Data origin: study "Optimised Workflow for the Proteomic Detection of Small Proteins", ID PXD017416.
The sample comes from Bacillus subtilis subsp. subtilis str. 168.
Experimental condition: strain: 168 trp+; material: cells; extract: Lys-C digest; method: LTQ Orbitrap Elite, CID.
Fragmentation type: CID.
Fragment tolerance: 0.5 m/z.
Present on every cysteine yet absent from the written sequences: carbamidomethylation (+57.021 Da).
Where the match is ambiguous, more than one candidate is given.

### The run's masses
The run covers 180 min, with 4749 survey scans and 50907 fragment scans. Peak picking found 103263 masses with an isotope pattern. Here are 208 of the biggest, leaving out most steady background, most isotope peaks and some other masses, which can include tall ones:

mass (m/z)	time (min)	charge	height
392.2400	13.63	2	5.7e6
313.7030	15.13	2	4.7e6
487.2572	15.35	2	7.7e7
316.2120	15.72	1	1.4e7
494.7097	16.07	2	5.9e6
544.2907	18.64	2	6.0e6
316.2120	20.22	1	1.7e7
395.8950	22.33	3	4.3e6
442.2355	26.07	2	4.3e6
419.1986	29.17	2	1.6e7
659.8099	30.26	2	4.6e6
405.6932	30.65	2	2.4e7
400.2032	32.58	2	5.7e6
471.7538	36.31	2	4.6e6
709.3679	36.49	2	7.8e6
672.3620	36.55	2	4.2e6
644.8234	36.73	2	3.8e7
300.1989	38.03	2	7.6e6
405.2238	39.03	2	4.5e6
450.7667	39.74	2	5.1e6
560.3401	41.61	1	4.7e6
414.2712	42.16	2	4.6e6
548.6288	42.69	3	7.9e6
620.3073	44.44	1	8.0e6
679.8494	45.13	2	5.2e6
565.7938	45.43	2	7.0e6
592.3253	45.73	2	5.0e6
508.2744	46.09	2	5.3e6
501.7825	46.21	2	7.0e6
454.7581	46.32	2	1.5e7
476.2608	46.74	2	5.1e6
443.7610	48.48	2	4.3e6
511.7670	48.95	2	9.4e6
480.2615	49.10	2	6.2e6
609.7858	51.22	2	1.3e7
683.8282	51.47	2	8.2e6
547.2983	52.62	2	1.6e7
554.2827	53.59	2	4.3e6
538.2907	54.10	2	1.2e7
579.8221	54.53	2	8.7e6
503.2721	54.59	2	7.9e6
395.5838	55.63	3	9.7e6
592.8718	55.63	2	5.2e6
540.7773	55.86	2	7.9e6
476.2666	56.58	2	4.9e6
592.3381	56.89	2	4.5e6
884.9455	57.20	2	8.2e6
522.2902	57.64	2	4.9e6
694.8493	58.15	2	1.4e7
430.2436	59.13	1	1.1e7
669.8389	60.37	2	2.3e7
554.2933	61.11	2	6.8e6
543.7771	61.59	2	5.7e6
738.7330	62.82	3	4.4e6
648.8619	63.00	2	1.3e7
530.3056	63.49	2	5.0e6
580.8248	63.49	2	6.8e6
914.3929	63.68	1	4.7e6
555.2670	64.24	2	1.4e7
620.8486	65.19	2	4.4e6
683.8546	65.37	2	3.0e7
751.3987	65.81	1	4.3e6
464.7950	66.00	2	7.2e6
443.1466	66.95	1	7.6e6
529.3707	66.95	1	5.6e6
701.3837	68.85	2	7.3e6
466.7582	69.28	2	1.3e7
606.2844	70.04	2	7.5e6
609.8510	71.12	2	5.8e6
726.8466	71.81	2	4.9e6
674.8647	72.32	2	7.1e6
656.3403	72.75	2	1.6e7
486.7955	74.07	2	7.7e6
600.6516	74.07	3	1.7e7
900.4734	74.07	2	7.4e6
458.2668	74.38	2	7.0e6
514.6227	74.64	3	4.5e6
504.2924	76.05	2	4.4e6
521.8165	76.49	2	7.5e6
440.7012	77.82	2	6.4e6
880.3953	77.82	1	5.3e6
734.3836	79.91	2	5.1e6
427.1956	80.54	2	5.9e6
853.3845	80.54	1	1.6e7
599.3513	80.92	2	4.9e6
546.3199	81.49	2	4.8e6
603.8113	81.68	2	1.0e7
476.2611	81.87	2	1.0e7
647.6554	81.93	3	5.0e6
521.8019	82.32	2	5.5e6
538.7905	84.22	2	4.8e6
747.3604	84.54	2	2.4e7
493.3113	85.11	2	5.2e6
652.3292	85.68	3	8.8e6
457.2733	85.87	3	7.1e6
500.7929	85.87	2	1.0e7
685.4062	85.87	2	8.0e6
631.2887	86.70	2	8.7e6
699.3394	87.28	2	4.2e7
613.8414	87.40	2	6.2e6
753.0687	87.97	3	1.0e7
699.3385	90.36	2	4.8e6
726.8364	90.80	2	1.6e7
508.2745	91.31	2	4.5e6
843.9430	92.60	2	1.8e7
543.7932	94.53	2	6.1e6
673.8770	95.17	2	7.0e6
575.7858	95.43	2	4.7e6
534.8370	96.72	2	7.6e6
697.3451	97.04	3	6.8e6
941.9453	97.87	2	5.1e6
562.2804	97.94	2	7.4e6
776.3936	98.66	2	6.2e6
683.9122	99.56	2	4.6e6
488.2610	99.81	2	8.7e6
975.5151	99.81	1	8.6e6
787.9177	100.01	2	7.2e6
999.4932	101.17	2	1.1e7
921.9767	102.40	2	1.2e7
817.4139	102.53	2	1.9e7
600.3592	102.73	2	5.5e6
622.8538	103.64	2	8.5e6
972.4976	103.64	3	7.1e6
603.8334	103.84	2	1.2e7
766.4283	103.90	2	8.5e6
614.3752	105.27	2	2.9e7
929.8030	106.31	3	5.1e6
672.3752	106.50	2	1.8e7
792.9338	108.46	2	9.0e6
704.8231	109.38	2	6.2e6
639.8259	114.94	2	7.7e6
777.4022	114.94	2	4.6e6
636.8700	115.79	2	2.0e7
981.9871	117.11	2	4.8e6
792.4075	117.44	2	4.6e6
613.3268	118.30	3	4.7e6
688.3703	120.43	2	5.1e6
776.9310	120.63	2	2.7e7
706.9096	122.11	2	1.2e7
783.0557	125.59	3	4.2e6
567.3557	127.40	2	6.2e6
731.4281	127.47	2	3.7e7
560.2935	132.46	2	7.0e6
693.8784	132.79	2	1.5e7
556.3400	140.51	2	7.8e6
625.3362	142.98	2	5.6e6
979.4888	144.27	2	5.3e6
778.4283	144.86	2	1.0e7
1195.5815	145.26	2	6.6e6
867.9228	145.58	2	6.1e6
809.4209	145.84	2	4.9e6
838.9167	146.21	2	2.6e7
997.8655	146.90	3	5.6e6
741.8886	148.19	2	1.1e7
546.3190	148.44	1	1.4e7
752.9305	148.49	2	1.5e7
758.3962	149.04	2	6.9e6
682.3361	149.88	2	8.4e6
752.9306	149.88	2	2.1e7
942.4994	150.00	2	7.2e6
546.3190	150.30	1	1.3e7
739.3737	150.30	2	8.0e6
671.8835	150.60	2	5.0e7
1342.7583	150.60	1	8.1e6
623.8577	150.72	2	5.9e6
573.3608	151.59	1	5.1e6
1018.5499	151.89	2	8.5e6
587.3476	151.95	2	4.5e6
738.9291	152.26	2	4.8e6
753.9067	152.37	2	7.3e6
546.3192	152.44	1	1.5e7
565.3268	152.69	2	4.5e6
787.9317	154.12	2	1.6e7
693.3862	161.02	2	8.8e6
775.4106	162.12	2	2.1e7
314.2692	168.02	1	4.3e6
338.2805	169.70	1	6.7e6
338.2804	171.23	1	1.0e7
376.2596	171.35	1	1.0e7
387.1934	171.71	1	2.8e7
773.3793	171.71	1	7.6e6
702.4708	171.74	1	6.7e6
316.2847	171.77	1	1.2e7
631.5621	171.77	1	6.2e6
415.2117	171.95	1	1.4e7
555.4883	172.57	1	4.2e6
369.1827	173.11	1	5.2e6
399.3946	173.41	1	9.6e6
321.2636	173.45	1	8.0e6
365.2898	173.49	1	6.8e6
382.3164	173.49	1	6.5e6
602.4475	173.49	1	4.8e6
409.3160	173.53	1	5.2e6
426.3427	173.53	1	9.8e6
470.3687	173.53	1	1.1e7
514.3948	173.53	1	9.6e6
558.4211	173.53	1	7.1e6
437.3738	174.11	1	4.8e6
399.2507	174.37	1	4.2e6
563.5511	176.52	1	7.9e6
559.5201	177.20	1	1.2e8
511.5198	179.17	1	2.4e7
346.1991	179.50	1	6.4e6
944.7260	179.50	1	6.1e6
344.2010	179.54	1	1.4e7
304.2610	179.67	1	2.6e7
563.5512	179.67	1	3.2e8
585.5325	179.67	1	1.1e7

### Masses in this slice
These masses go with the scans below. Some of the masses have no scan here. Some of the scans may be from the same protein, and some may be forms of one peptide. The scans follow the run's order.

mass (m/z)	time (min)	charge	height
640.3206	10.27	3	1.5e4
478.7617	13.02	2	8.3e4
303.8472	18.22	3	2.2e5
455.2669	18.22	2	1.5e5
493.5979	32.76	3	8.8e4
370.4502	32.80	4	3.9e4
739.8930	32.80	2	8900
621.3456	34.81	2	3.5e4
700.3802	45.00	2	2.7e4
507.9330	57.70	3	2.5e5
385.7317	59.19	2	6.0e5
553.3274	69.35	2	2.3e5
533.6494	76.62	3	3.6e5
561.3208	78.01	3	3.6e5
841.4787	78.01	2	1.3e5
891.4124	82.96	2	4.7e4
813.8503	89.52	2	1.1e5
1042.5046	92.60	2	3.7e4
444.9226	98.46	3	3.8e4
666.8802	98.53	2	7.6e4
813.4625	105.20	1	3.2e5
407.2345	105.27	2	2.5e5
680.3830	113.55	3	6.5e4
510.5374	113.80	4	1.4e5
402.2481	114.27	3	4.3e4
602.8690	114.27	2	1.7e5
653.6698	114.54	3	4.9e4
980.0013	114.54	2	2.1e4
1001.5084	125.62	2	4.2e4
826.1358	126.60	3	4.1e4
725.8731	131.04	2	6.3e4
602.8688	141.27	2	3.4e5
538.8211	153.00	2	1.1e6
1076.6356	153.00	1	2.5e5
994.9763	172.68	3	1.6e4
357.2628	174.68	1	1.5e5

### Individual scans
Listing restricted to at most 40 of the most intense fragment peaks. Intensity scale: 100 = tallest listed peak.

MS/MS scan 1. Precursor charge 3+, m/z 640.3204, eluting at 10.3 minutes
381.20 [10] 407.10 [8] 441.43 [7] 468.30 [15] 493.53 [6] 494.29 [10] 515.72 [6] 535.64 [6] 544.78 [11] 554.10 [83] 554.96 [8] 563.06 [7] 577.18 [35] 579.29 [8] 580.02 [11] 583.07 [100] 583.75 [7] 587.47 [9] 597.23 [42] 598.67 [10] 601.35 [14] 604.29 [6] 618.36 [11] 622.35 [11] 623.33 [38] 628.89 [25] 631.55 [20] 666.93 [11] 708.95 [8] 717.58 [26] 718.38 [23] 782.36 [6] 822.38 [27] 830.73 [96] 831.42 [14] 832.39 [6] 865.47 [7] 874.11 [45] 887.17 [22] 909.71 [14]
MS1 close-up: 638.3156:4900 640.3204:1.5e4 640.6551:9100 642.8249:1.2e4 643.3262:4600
Top hit: TASPETHARHLSGGNQQK
Chance of being right: 0.99
From: Ribose import ATP-binding protein RbsA (rbsA, P36947)
Peaks accounted for: 631.55 (y6) | 831.42 (y8) | 563.06 (y10^2) | 598.67 (y11^2) | 666.93 (y12^2) | 717.58 (y13^2) | 830.73 (y15^2) | 874.11 (y16^2) | 583.07 (y16^3) | 909.71 (y17^2) | 587.47 (b6) | 544.78 (b10^2) | 601.35 (b11^2) | 887.17 (b17^2) | 468.30 (b5-18 or b14^3) | 554.10 (y15^3 or y10-18^2) | 832.39 (y8+i)

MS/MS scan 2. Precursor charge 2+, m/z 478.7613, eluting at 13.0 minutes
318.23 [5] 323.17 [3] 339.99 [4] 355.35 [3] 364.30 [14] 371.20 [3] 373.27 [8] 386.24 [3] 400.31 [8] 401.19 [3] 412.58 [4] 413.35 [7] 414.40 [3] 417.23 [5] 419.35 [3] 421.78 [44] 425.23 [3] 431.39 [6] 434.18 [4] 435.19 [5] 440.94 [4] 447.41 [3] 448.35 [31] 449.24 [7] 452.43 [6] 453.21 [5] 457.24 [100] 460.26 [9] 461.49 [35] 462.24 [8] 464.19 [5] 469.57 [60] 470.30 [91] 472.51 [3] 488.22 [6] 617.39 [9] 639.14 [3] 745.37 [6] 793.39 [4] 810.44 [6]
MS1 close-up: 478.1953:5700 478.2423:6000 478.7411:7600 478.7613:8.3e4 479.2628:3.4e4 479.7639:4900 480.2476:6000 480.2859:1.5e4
Top hit: NPQEAVK(carb)K
Chance of being right: 0.90
From: Ribose import ATP-binding protein RbsA (rbsA, P36947)
Peaks accounted for: 318.23 (y2) | 417.23 (y3) | 488.22 (y4) | 617.39 (y5) | 745.37 (y6) | 373.27 (y6^2) | 421.78 (y7^2) | 810.44 (b7) | 400.31 (y3-17) | 364.30 (y6-18^2) | 323.17 (b3-17) | 793.39 (b7-17) | 469.57 (parent-18^2) | 401.19 (y3-17+i)

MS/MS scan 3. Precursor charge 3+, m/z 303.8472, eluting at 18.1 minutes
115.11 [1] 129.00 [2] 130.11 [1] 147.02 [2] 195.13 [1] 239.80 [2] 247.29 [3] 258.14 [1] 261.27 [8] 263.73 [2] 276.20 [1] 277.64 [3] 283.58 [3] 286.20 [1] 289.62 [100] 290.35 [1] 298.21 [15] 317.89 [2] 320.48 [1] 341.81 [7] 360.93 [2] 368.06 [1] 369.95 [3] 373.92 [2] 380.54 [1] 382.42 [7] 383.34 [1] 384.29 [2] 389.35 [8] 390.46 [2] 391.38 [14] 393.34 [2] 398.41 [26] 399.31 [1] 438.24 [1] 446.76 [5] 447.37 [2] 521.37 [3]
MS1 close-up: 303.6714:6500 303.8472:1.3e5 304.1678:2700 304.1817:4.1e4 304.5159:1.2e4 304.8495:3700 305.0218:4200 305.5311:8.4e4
Top hit: (carb)-AIRHLEK
Chance of being right: 0.90
From: Uridylate kinase (pyrH, O31749)
Peaks accounted for: 263.73 (y4^2) | 341.81 (y5^2) | 398.41 (y6^2) | 384.29 (b3) | 521.37 (b4) | 261.27 (b4^2) | 382.42 (b6^2) | 298.21 (parent-18^3)

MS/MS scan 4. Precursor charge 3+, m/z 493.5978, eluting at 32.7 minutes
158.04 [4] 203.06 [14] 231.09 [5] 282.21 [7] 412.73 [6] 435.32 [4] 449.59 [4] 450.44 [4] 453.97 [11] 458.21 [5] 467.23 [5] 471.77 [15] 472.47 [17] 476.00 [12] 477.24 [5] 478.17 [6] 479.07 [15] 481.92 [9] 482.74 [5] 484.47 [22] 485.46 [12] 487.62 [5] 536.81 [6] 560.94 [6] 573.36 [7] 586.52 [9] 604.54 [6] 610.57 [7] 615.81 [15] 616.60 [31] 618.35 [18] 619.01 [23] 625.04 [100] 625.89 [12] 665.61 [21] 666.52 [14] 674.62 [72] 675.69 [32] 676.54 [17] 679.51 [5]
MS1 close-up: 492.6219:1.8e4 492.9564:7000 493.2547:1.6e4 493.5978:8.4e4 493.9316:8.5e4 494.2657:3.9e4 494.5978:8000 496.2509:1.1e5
Top hit: MVGRELTERYPK
Chance of being right: 0.99
From: Ribose import ATP-binding protein RbsA (rbsA, P36947)
Peaks accounted for: 282.21 (y4^2) | 453.97 (y7^2) | 625.04 (y10^2) | 674.62 (y11^2) | 231.09 (b2) | 573.36 (b5) | 536.81 (b9^2) | 618.35 (b10^2) | 615.81 (y10-18^2) | 665.61 (y11-18^2) | 203.06 (a2)

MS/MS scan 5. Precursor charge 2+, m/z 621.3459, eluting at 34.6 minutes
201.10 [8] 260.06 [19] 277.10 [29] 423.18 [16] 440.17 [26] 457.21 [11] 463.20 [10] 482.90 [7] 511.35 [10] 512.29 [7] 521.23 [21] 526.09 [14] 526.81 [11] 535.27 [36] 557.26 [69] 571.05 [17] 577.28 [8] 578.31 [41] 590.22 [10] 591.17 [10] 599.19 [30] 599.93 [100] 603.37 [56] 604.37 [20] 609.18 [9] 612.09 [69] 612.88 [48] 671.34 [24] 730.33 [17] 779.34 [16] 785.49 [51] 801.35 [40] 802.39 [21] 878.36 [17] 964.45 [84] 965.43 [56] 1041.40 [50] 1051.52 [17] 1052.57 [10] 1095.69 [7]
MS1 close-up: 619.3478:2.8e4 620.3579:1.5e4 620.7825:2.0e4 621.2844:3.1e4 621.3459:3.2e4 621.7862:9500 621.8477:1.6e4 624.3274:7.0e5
Top hit: TAIK(carb)NPQEAVK
Chance of being right: 0.90
From: Ribose import ATP-binding protein RbsA (rbsA, P36947)
Peaks accounted for: 671.34 (y6) | 785.49 (y7) | 535.27 (y9^2) | 457.21 (b4) | 463.20 (b8^2) | 1095.69 (b10) | 1051.52 (y9-18) | 440.17 (b4-17) | 779.34 (b7-17) | 571.05 (y10^2 or b5) | 612.09 (parent-18^2) | 1052.57 (y9-18+i)

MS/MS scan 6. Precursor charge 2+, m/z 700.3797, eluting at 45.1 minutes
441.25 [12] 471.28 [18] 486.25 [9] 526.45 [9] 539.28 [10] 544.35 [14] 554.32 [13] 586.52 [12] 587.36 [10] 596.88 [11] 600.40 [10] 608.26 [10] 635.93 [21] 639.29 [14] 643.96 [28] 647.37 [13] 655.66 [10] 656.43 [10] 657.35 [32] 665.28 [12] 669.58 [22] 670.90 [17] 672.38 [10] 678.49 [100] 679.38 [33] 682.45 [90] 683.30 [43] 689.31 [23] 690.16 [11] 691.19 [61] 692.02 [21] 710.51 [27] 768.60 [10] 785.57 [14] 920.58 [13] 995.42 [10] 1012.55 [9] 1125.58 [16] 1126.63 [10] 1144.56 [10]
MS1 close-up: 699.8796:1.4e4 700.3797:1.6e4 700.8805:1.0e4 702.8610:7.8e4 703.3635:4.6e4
Top hit: INEEELQRLQK
Chance of being right: 0.98
From: Uncharacterized HTH-type transcriptional regulator YcbG (ycbG, P42239)
Peaks accounted for: 544.35 (y4) | 672.38 (y5) | 785.57 (y6) | 643.96 (y10^2) | 486.25 (b4) | 1012.55 (b8) | 1125.58 (b9) | 995.42 (b8-17) | 691.19 (parent-18^2) | 1126.63 (b9+i)

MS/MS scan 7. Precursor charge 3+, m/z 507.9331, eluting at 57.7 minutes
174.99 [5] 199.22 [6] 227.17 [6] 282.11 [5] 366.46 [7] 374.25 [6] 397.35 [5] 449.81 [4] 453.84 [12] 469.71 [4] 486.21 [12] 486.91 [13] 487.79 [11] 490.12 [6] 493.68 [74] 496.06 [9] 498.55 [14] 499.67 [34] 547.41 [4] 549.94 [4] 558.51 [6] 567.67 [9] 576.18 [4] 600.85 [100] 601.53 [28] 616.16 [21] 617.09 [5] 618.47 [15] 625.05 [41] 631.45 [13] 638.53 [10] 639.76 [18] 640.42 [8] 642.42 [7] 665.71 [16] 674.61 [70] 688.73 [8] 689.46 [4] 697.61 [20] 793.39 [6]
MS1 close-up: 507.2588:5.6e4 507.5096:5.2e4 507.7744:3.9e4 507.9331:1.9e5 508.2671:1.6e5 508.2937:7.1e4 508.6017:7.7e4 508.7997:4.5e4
Compared with scan 4, this peptide measures about 43.01 Da heavier. Shared peaks include scan 4's y7^2, y10^2 and y11^2. Moved by the same mass, divided by the ion's charge: that scan's b9^2 to 558.51, b10^2 to 639.76.
Top hit: (carb)-MVGRELTERYPK
Chance of being right: 0.90
From: Ribose import ATP-binding protein RbsA (rbsA, P36947)
Peaks accounted for: 793.39 (y6) | 397.35 (y6^2) | 453.84 (y7^2) | 625.05 (y10^2) | 674.61 (y11^2) | 174.99 (b1) | 558.51 (b9^2) | 639.76 (b10^2) | 688.73 (b11^2) | 227.17 (y2-17)

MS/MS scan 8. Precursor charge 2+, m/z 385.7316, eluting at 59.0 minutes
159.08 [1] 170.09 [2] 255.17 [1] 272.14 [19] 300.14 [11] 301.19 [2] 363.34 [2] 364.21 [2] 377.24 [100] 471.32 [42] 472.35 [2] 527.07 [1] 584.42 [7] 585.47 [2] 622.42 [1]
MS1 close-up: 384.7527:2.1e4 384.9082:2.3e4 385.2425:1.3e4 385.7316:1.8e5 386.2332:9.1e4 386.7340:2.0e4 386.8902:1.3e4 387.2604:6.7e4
Top hit: WIGIGPK
Chance of being right: 0.99
From: Ribose import ATP-binding protein RbsA (rbsA, P36947)
Peaks accounted for: 471.32 (y5) | 584.42 (y6) | 300.14 (b2) | 272.14 (a2) | 472.35 (y5+i) | 585.47 (y6+i)

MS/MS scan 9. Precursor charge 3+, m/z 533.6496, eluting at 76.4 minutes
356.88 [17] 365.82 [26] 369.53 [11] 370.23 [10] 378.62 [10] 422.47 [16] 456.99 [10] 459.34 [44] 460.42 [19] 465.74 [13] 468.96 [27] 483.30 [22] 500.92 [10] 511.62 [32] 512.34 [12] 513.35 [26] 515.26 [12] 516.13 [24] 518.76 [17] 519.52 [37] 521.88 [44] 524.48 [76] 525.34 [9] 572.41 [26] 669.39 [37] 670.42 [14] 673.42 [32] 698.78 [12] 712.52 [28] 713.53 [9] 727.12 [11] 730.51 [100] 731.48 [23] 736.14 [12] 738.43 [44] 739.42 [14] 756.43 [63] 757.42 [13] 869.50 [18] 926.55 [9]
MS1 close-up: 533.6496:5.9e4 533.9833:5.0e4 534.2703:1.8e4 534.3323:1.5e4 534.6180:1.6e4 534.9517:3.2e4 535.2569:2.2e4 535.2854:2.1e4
Top hit: (carb)-RAVIGESIGTIVRGK
Chance of being right: 0.80
Competing matches: something else (0.20)
From: Uridylate kinase (pyrH, O31749), if the peptide is right
Peaks accounted for: 459.34 (y4) | 572.41 (y5) | 673.42 (y6) | 730.51 (y7) | 365.82 (y7^2) | 422.47 (y8^2) | 465.74 (y9^2) | 370.23 (b3) | 483.30 (b4) | 669.39 (b6) | 756.43 (b7) | 869.50 (b8) | 926.55 (b9) | 727.12 (b14^2) | 356.88 (y7-18^2) | 456.99 (y9-18^2) | 738.43 (b7-18) | 512.34 (a5) | 460.42 (y4+i) | 670.42 (b6+i) | 731.48 (y7+i) | 739.42 (b7-18+i) | 757.42 (b7+i)

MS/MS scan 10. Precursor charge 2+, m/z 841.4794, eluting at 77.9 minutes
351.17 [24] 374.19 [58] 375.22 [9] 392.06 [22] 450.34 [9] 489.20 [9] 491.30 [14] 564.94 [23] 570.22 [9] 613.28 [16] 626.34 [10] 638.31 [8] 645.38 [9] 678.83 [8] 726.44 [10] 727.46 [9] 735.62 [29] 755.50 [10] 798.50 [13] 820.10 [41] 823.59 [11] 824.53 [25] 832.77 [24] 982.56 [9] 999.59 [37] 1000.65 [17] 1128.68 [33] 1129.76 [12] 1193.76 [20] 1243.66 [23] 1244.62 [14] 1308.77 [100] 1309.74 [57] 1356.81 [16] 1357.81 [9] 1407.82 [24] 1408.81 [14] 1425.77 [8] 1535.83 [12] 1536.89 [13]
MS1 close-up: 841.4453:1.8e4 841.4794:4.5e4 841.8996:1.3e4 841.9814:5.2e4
Top hit: VLILDEPTRGVDVGAK
Chance of being right: 0.99
From: Ribose import ATP-binding protein RbsA (rbsA, P36947)
Peaks accounted for: 374.19 (y4) | 489.20 (y5) | 645.38 (y7) | 999.59 (y10) | 1128.68 (y11) | 564.94 (y11^2) | 1243.66 (y12) | 1356.81 (y13) | 678.83 (y13^2) | 735.62 (y14^2) | 1193.76 (b11) | 1308.77 (b12) | 1407.82 (b13) | 1535.83 (b15) | 982.56 (y10-17) | 491.30 (y10-18^2) | 726.44 (y14-18^2) | 832.77 (parent-18^2) | 375.22 (y4+i) | 1000.65 (y10+i) | 1129.76 (y11+i) | 1244.62 (y12+i) | 1309.74 (b12+i) | 1357.81 (y13+i) | 1408.81 (b13+i) | 1536.89 (b15+i)

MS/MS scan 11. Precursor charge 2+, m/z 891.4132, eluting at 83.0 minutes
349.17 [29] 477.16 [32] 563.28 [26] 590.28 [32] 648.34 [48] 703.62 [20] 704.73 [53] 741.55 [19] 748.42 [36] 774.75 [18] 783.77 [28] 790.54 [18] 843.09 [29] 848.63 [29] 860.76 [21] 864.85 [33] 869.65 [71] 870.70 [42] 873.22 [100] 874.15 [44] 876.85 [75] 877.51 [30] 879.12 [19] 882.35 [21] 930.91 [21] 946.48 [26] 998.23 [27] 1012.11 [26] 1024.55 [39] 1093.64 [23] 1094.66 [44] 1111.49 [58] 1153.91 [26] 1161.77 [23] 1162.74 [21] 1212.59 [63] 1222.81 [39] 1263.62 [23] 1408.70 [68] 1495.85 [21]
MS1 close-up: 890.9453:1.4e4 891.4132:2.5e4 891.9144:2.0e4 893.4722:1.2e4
Top hit: NGDSPVTSFSNLAESEK
Chance of being right: 0.99
From: Putative ABC transporter substrate-binding lipoprotein YvgL (yvgL, O32208)
Peaks accounted for: 563.28 (y5) | 790.54 (y7) | 877.51 (y8) | 1024.55 (y9) | 1111.49 (y10) | 1212.59 (y11) | 1408.70 (y13) | 704.73 (y13^2) | 1495.85 (y14) | 748.42 (y14^2) | 882.35 (parent-18^2)

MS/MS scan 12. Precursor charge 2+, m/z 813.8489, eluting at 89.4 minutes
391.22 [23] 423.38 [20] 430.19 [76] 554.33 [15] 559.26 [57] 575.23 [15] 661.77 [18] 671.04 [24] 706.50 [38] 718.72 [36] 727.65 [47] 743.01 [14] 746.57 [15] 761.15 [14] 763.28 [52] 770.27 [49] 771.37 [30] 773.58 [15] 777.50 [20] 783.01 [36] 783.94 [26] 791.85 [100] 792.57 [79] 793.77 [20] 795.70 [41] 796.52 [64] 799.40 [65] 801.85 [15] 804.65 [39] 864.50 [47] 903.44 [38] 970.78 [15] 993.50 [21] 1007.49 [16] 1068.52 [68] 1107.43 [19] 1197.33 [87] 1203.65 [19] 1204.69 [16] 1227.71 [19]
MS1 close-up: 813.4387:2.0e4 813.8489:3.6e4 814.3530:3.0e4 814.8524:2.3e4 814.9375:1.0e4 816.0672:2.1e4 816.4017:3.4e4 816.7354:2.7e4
Top hit: (carb)-FAEENESAFEPGEK
Chance of being right: 0.85
Competing matches: something else (0.15)
From: RsbT co-antagonist protein RsbRB (rsbRB, O34860)
Peaks accounted for: 430.19 (y4) | 559.26 (y5) | 706.50 (y6) | 777.50 (y7) | 864.50 (y8) | 993.50 (y9) | 1107.43 (y10) | 554.33 (y10^2) | 718.72 (y13^2) | 391.22 (b3) | 763.28 (b6) | 1068.52 (b9) | 1197.33 (b10) | 903.44 (b8-18) | 804.65 (parent-18^2)

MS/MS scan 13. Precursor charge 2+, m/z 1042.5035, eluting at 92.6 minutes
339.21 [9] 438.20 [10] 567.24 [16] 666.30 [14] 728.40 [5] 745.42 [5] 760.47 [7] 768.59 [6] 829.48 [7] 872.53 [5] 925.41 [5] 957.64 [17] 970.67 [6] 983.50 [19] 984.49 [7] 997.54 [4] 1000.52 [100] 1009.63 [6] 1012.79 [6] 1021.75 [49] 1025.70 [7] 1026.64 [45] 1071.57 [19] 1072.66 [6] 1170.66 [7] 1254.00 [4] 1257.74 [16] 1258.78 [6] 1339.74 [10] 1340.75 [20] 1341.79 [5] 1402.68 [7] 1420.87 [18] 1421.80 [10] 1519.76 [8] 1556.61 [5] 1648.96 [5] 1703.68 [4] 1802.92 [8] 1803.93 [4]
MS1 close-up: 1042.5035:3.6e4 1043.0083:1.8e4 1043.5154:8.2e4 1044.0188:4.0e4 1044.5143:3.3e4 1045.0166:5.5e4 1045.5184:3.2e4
Top hit: TVDTTNISETDFDEVVKK(carb)
Chance of being right: 0.25
Competing matches: TVDTTNISETDFDEVVK(carb)K (0.15); something else (0.60)
From: Ribose import ATP-binding protein RbsA (rbsA, P36947), if the peptide is right
Peaks accounted for (first sequence): 760.47 (y6) | 1339.74 (y11) | 745.42 (b7) | 728.40 (b7-17)

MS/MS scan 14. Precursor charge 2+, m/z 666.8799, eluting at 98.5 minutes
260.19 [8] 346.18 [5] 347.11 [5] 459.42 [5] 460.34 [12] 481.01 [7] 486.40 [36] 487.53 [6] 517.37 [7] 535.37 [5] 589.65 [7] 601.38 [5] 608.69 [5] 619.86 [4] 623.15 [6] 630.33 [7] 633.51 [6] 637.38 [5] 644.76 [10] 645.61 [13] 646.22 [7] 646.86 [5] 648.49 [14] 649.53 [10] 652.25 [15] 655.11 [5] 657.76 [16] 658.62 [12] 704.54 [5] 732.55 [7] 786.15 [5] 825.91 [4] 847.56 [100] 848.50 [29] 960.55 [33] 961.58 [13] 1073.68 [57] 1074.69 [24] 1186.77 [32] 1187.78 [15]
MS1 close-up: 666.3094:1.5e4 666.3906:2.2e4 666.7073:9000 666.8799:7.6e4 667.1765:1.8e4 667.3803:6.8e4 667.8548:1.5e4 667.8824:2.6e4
Top hit: REAEFVDLLIK
Chance of being right: 0.90
From: Ribose import ATP-binding protein RbsA (rbsA, P36947)
Peaks accounted for: 260.19 (y2) | 601.38 (y5) | 847.56 (y7) | 633.51 (b5) | 732.55 (b6) | 960.55 (b8) | 1073.68 (b9) | 1186.77 (b10) | 704.54 (a6) | 486.40 (y4 or b4) | 657.76 (parent-18^2) | 848.50 (y7+i) | 961.58 (b8+i) | 1074.69 (b9+i) | 1187.78 (b10+i)

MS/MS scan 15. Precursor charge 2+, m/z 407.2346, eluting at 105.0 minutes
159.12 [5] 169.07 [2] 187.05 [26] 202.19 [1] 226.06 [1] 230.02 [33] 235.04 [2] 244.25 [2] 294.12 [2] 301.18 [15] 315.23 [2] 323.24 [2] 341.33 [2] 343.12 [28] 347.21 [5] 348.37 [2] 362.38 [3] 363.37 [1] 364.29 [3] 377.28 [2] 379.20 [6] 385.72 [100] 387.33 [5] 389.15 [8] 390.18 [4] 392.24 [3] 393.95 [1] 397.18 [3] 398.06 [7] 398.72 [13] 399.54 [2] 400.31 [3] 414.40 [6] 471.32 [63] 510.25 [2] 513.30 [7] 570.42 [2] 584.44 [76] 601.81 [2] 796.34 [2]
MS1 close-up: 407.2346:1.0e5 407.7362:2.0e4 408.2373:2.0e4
Compared with scan 8, this peptide measures about 43.01 Da heavier. Recurring here: that scan's y5 and y6. Moved by the same mass: scan 8's b2 to 343.12.
Top hit: (carb)-WIGIGPK
Chance of being right: 0.90
From: Ribose import ATP-binding protein RbsA (rbsA, P36947)
Peaks accounted for: 301.18 (y3) | 414.40 (y4) | 471.32 (y5) | 584.44 (y6) | 230.02 (b1) | 343.12 (b2) | 400.31 (b3) | 513.30 (b4) | 397.18 (y4-17) | 159.12 (imm W)

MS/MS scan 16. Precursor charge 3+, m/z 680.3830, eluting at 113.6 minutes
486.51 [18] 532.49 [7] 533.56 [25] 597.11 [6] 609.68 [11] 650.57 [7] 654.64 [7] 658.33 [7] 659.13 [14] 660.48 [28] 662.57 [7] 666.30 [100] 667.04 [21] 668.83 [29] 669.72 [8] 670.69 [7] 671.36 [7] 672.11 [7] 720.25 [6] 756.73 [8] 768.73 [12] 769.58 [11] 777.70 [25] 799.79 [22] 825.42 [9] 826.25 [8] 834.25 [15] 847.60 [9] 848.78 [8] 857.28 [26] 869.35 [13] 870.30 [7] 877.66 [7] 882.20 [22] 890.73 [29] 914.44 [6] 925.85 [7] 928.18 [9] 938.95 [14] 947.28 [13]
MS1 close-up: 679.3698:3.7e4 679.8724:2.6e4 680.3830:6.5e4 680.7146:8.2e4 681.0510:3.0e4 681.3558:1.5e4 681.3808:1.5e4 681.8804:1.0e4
Top hit: (carb)-GLIDHKREAEFVDLLIK
Chance of being right: 0.80
Competing matches: something else (0.20)
From: Ribose import ATP-binding protein RbsA (rbsA, P36947), if the peptide is right
Peaks accounted for: 486.51 (y4) | 847.60 (y7) | 667.04 (y11^2) | 799.79 (y13^2) | 533.56 (y13^3) | 857.28 (y14^2) | 609.68 (y15^3) | 532.49 (b9^2) | 597.11 (b10^2) | 777.70 (b13^2) | 834.25 (b14^2) | 890.73 (b15^2) | 947.28 (b16^2)

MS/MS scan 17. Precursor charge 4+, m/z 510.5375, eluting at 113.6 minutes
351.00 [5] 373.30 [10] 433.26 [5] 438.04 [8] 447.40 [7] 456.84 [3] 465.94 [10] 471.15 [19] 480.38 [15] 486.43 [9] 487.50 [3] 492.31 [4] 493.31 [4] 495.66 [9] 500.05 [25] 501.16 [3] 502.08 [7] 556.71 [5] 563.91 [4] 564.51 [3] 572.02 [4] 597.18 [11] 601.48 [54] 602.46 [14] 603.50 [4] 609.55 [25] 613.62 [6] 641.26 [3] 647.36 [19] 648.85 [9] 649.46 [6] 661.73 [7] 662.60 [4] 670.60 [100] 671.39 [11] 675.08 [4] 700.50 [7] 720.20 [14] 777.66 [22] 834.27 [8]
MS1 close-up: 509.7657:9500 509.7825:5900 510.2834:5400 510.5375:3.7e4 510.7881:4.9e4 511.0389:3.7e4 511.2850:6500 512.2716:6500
Top hit: (carb)-GLIDHKREAEFVDLLIK
Chance of being right: 0.55
Competing matches: GLIDHK(carb)REAEFVDLLIK (0.20); something else (0.25)
From: Ribose import ATP-binding protein RbsA (rbsA, P36947), if the peptide is right
Peaks accounted for (first sequence): 373.30 (y3) | 486.43 (y4) | 601.48 (y5) | 700.50 (y6) | 609.55 (y15^3) | 647.36 (y16^3) | 597.18 (b10^2) | 670.60 (b11^2) | 720.20 (b12^2) | 777.66 (b13^2) | 487.50 (y4+i) | 602.46 (y5+i)

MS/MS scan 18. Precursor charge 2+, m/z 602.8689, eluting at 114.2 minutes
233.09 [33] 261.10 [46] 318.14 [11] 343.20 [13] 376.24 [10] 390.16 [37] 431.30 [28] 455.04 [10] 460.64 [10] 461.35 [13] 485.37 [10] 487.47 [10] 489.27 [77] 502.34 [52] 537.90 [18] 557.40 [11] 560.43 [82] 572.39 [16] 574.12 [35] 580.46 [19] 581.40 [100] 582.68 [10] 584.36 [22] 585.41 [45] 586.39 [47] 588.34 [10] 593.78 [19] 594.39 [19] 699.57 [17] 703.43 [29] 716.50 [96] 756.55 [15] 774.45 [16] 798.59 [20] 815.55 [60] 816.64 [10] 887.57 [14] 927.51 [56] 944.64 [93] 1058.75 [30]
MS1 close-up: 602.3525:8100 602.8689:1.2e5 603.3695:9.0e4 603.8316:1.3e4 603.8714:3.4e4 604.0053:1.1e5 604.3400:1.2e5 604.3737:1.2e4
Top hit: LFEVITALK(carb)K
Chance of being right: 0.90
From: Ribose import ATP-binding protein RbsA (rbsA, P36947)
Peaks accounted for: 318.14 (y2) | 431.30 (y3) | 502.34 (y4) | 716.50 (y6) | 815.55 (y7) | 944.64 (y8) | 261.10 (b2) | 390.16 (b3) | 489.27 (b4) | 703.43 (b6) | 774.45 (b7) | 887.57 (b8) | 1058.75 (b9) | 485.37 (y4-17) | 586.39 (y5-17) | 798.59 (y7-17) | 584.36 (b5-18) | 233.09 (a2) | 461.35 (a4) | 593.78 (parent-18^2) | 816.64 (y7+i)

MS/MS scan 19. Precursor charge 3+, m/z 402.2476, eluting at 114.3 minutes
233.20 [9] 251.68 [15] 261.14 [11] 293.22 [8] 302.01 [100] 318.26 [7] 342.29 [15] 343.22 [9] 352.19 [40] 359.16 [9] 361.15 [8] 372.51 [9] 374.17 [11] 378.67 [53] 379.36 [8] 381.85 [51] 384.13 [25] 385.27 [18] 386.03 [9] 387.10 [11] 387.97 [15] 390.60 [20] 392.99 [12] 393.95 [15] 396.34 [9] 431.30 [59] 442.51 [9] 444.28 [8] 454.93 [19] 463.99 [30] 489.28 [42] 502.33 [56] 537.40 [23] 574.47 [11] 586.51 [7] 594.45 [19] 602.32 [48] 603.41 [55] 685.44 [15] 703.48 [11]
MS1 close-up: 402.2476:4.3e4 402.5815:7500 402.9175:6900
The same neutral mass as scan 18, in a different charge state and at about the same time. Recurring here: that scan's b2, b4, b6, y2, y3 and y4.
Top hit: LFEVITALK(carb)K
Chance of being right: 0.90
From: Ribose import ATP-binding protein RbsA (rbsA, P36947)
Peaks accounted for: 318.26 (y2) | 431.30 (y3) | 502.33 (y4) | 251.68 (y4^2) | 603.41 (y5) | 261.14 (b2) | 489.28 (b4) | 602.32 (b5) | 703.48 (b6) | 352.19 (b6^2) | 387.97 (b7^2) | 444.28 (b8^2) | 586.51 (y5-17) | 685.44 (b6-18) | 378.67 (b7-18^2) | 233.20 (a2) | 302.01 (b5^2 or y5^2) | 396.34 (parent-18^3)

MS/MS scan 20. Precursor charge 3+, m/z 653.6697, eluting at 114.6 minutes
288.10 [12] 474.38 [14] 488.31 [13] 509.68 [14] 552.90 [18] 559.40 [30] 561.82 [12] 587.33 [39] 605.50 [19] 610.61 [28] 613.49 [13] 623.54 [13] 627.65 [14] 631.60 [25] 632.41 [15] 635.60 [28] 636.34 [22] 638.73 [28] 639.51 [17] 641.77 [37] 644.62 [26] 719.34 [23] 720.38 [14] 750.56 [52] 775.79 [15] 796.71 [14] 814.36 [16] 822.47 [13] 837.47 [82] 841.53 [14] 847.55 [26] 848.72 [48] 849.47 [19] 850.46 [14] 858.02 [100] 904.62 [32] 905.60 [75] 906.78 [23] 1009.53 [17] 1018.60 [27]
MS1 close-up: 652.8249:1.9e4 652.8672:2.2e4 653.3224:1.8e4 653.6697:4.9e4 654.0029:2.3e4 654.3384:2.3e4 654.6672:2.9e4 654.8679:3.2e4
Top hit: DESAVKYESLSYLDVLK
Chance of being right: 0.99
From: Uridylate kinase (pyrH, O31749)
Peaks accounted for: 474.38 (y4) | 587.33 (y5) | 750.56 (y6) | 837.47 (y7) | 814.36 (y14^2) | 858.02 (y15^2) | 1009.53 (b9) | 561.82 (b10^2) | 605.50 (b11^2) | 552.90 (b10-18^2) | 841.53 (b15-18^2)

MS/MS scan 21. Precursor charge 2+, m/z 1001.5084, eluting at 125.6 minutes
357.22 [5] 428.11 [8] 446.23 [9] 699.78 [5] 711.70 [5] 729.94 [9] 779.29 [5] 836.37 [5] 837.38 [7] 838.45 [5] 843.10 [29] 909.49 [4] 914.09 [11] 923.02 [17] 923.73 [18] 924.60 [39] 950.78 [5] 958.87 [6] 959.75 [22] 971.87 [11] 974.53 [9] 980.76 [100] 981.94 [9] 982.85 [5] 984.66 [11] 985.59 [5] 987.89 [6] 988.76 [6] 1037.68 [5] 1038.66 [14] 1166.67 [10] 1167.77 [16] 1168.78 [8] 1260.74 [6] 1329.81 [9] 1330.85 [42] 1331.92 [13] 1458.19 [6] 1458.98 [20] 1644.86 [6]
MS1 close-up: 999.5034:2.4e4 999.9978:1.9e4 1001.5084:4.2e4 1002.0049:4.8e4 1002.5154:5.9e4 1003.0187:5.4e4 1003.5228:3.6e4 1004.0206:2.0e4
Top hit: (carb)-DESAVKYESLSYLDVLK
Chance of being right: 0.35
Competing matches: something else (0.65)
From: Uridylate kinase (pyrH, O31749), if the peptide is right
Peaks accounted for: 837.38 (y7) | 950.78 (y8) | 1037.68 (y9) | 1166.67 (y10) | 1329.81 (y11) | 779.29 (y13^2) | 446.23 (b4) | 836.37 (b7) | 357.22 (b3-18) | 428.11 (b4-18)

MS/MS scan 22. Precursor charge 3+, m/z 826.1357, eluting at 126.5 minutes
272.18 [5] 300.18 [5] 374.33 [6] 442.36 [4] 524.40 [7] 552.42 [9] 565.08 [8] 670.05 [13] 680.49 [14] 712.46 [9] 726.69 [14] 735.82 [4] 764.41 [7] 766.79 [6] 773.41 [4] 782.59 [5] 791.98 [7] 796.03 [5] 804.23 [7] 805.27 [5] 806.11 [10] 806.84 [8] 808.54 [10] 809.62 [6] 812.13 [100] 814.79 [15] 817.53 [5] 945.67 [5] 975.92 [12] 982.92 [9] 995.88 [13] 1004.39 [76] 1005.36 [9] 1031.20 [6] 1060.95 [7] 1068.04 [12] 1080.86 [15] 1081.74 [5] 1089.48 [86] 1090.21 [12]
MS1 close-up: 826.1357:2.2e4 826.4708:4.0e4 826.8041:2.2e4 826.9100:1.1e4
Top hit: WIGIGPK(carb)VLILDEPTRGVDVGAK
Chance of being right: 0.35
Competing matches: something else (0.65)
From: Ribose import ATP-binding protein RbsA (rbsA, P36947), if the peptide is right
Peaks accounted for: 374.33 (y4) | 565.08 (y11^2) | 791.98 (y15^2) | 975.92 (y18^2) | 1004.39 (y19^2) | 1060.95 (y20^2) | 1089.48 (y21^2) | 300.18 (b2) | 272.18 (a2) | 442.36 (a4) | 670.05 (y19^3 or y13-18^2) | 726.69 (y21^3 or y14-18^2)

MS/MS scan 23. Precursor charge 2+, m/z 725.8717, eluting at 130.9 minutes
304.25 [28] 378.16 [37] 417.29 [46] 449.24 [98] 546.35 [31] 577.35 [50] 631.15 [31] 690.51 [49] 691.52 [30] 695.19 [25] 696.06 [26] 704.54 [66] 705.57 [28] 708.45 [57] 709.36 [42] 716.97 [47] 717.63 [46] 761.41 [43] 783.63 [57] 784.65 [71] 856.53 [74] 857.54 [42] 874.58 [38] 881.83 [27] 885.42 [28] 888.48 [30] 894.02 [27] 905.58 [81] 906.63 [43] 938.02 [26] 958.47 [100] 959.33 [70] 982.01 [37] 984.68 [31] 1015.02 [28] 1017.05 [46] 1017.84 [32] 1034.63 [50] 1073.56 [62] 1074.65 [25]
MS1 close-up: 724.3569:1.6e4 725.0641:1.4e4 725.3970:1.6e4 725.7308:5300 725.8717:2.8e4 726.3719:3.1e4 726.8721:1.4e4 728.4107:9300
Top hit: (carb)-FILENTLQACAK
Chance of being right: 0.90
From: RsbT co-antagonist protein RsbRB (rsbRB, O34860)
Peaks accounted for: 378.16 (y3) | 449.24 (y4) | 577.35 (y5) | 690.51 (y6) | 905.58 (y8) | 1034.63 (y9) | 631.15 (y11^2) | 304.25 (b2) | 417.29 (b3) | 546.35 (b4) | 761.41 (b6) | 874.58 (b7) | 1073.56 (b9) | 888.48 (y8-17) | 716.97 (parent-18^2) | 906.63 (y8+i) | 1074.65 (b9+i)

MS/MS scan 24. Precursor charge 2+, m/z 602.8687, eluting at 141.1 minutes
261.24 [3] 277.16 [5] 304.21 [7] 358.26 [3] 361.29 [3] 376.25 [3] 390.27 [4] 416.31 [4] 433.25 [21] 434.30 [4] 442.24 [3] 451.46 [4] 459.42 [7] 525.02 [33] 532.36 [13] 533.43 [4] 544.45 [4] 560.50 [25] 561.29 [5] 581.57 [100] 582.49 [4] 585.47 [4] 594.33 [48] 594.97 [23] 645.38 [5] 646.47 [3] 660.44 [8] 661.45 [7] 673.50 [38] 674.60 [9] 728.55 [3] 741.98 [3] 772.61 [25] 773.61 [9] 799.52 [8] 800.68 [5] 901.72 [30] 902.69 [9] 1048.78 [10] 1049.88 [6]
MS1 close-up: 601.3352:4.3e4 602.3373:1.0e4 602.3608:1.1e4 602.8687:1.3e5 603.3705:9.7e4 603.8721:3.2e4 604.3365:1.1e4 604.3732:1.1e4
Top hit: (carb)-LFEVITALKK
Chance of being right: 0.85
Competing matches: something else (0.15)
From: Ribose import ATP-binding protein RbsA (rbsA, P36947)
Peaks accounted for: 459.42 (y4) | 560.50 (y5) | 673.50 (y6) | 772.61 (y7) | 901.72 (y8) | 451.46 (y8^2) | 1048.78 (y9) | 525.02 (y9^2) | 304.21 (b2) | 433.25 (b3) | 532.36 (b4) | 645.38 (b5) | 728.55 (b6-18) | 799.52 (b7-18) | 594.33 (parent-18^2) | 434.30 (b3+i) | 533.43 (b4+i) | 646.47 (b5+i) | 674.60 (y6+i) | 773.61 (y7+i) | 800.68 (b7-18+i) | 902.69 (y8+i) | 1049.88 (y9+i)

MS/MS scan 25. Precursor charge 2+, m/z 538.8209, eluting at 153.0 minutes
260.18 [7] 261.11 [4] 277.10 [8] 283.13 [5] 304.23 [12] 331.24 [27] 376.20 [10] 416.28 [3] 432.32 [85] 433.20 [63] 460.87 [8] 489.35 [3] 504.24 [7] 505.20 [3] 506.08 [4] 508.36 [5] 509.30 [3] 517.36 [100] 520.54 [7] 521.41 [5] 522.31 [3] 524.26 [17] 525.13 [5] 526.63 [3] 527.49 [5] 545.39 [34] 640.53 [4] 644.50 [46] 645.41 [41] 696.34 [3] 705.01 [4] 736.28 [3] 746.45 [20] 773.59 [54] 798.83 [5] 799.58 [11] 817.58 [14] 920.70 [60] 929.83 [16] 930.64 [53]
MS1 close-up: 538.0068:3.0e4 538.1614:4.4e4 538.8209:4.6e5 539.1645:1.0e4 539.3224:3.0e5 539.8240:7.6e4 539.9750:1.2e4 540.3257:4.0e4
Compared with scan 24, the neutral mass is about 128.10 Da lighter. The peaks in common include scan 24's b2. Moved by the same mass: that scan's y4 to 331.24 (y3 here), y5 to 432.32 (y4 here), y6 to 545.39 (y5 here), y7 to 644.50 (y6 here), y8 to 773.59 (y7 here).
Top hit: (carb)-LFEVITALK
Chance of being right: 0.90
From: Ribose import ATP-binding protein RbsA (rbsA, P36947)
Peaks accounted for: 260.18 (y2) | 331.24 (y3) | 432.32 (y4) | 545.39 (y5) | 644.50 (y6) | 773.59 (y7) | 920.70 (y8) | 460.87 (y8^2) | 304.23 (b2) | 746.45 (b6) | 817.58 (b7) | 930.64 (b8) | 527.49 (y5-18) | 416.28 (b3-17) | 799.58 (b7-18)

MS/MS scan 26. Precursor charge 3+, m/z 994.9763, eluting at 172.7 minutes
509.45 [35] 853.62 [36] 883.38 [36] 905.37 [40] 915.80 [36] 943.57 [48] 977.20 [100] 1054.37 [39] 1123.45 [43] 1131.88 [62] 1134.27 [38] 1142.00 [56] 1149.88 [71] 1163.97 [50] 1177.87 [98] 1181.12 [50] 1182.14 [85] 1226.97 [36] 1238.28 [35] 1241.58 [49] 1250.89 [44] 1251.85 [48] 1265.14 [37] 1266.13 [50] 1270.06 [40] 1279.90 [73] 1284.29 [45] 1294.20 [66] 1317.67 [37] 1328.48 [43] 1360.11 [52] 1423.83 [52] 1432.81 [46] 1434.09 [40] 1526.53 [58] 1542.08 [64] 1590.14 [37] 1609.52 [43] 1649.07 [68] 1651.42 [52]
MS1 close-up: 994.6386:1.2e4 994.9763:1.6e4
Top hit: no peptide assigned

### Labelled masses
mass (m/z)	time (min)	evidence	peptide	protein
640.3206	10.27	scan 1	TASPETHARHLSGGNQQK	rbsA
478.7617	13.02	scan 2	NPQEAVK(carb)K	rbsA
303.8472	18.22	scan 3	(carb)-AIRHLEK	pyrH
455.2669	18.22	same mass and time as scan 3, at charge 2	(carb)-AIRHLEK	pyrH
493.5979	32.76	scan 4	MVGRELTERYPK	rbsA
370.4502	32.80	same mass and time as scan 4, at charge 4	MVGRELTERYPK	rbsA
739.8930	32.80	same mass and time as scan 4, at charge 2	MVGRELTERYPK	rbsA
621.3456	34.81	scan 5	TAIK(carb)NPQEAVK	rbsA
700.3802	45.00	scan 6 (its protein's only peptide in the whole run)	INEEELQRLQK	ycbG (rests on one peptide)
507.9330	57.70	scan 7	(carb)-MVGRELTERYPK	rbsA
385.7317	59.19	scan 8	WIGIGPK	rbsA
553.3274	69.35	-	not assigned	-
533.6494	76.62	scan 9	(carb)-RAVIGESIGTIVRGK (uncertain)	pyrH, if the peptide is right
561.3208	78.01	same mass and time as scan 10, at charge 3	VLILDEPTRGVDVGAK	rbsA
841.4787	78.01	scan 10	VLILDEPTRGVDVGAK	rbsA
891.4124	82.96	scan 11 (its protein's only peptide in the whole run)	NGDSPVTSFSNLAESEK	yvgL (rests on one peptide)
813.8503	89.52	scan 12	(carb)-FAEENESAFEPGEK	rsbRB
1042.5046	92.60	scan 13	TVDTTNISETDFDEVVKK(carb) (only a guess)	rbsA, if the peptide is right
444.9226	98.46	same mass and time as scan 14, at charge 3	REAEFVDLLIK	rbsA
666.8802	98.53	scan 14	REAEFVDLLIK	rbsA
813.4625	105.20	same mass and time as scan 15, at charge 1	(carb)-WIGIGPK	rbsA
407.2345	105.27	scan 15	(carb)-WIGIGPK	rbsA
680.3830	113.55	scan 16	(carb)-GLIDHKREAEFVDLLIK (uncertain)	rbsA, if the peptide is right
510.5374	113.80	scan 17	(carb)-GLIDHKREAEFVDLLIK (uncertain)	rbsA, if the peptide is right
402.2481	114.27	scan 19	LFEVITALK(carb)K	rbsA
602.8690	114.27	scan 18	LFEVITALK(carb)K	rbsA
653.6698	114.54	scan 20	DESAVKYESLSYLDVLK	pyrH
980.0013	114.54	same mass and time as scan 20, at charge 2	DESAVKYESLSYLDVLK	pyrH
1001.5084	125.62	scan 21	(carb)-DESAVKYESLSYLDVLK (only a guess)	pyrH, if the peptide is right
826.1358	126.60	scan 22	WIGIGPK(carb)VLILDEPTRGVDVGAK (only a guess)	rbsA, if the peptide is right
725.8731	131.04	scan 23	(carb)-FILENTLQACAK	rsbRB
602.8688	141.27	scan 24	(carb)-LFEVITALKK	rbsA
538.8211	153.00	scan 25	(carb)-LFEVITALK	rbsA
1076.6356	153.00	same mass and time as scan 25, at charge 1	(carb)-LFEVITALK	rbsA
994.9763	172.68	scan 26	not assigned	-
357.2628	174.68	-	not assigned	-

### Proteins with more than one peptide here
- Scans 1, 2, 4, 5, 7, 8, 10, 14, 15, 18, 19, 24 and 25: 9 peptides of Ribose import ATP-binding protein RbsA (rbsA, P36947). These scans cover residues 178-187, 235-246, 315-326, 368-378, 384-401 and 407-429 of its 493 residues. Scans 13, 16, 17 and 22 may belong here too.
- Scans 3 and 20: 2 peptides of Uridylate kinase (pyrH, O31749). These scans cover residues 119-125 and 176-192 of its 240 residues. Scans 9 and 21 may belong here too.
- Scans 12 and 23: 2 peptides of RsbT co-antagonist protein RsbRB (rsbRB, O34860). These scans cover residues 111-124 and 191-202 of its 277 residues.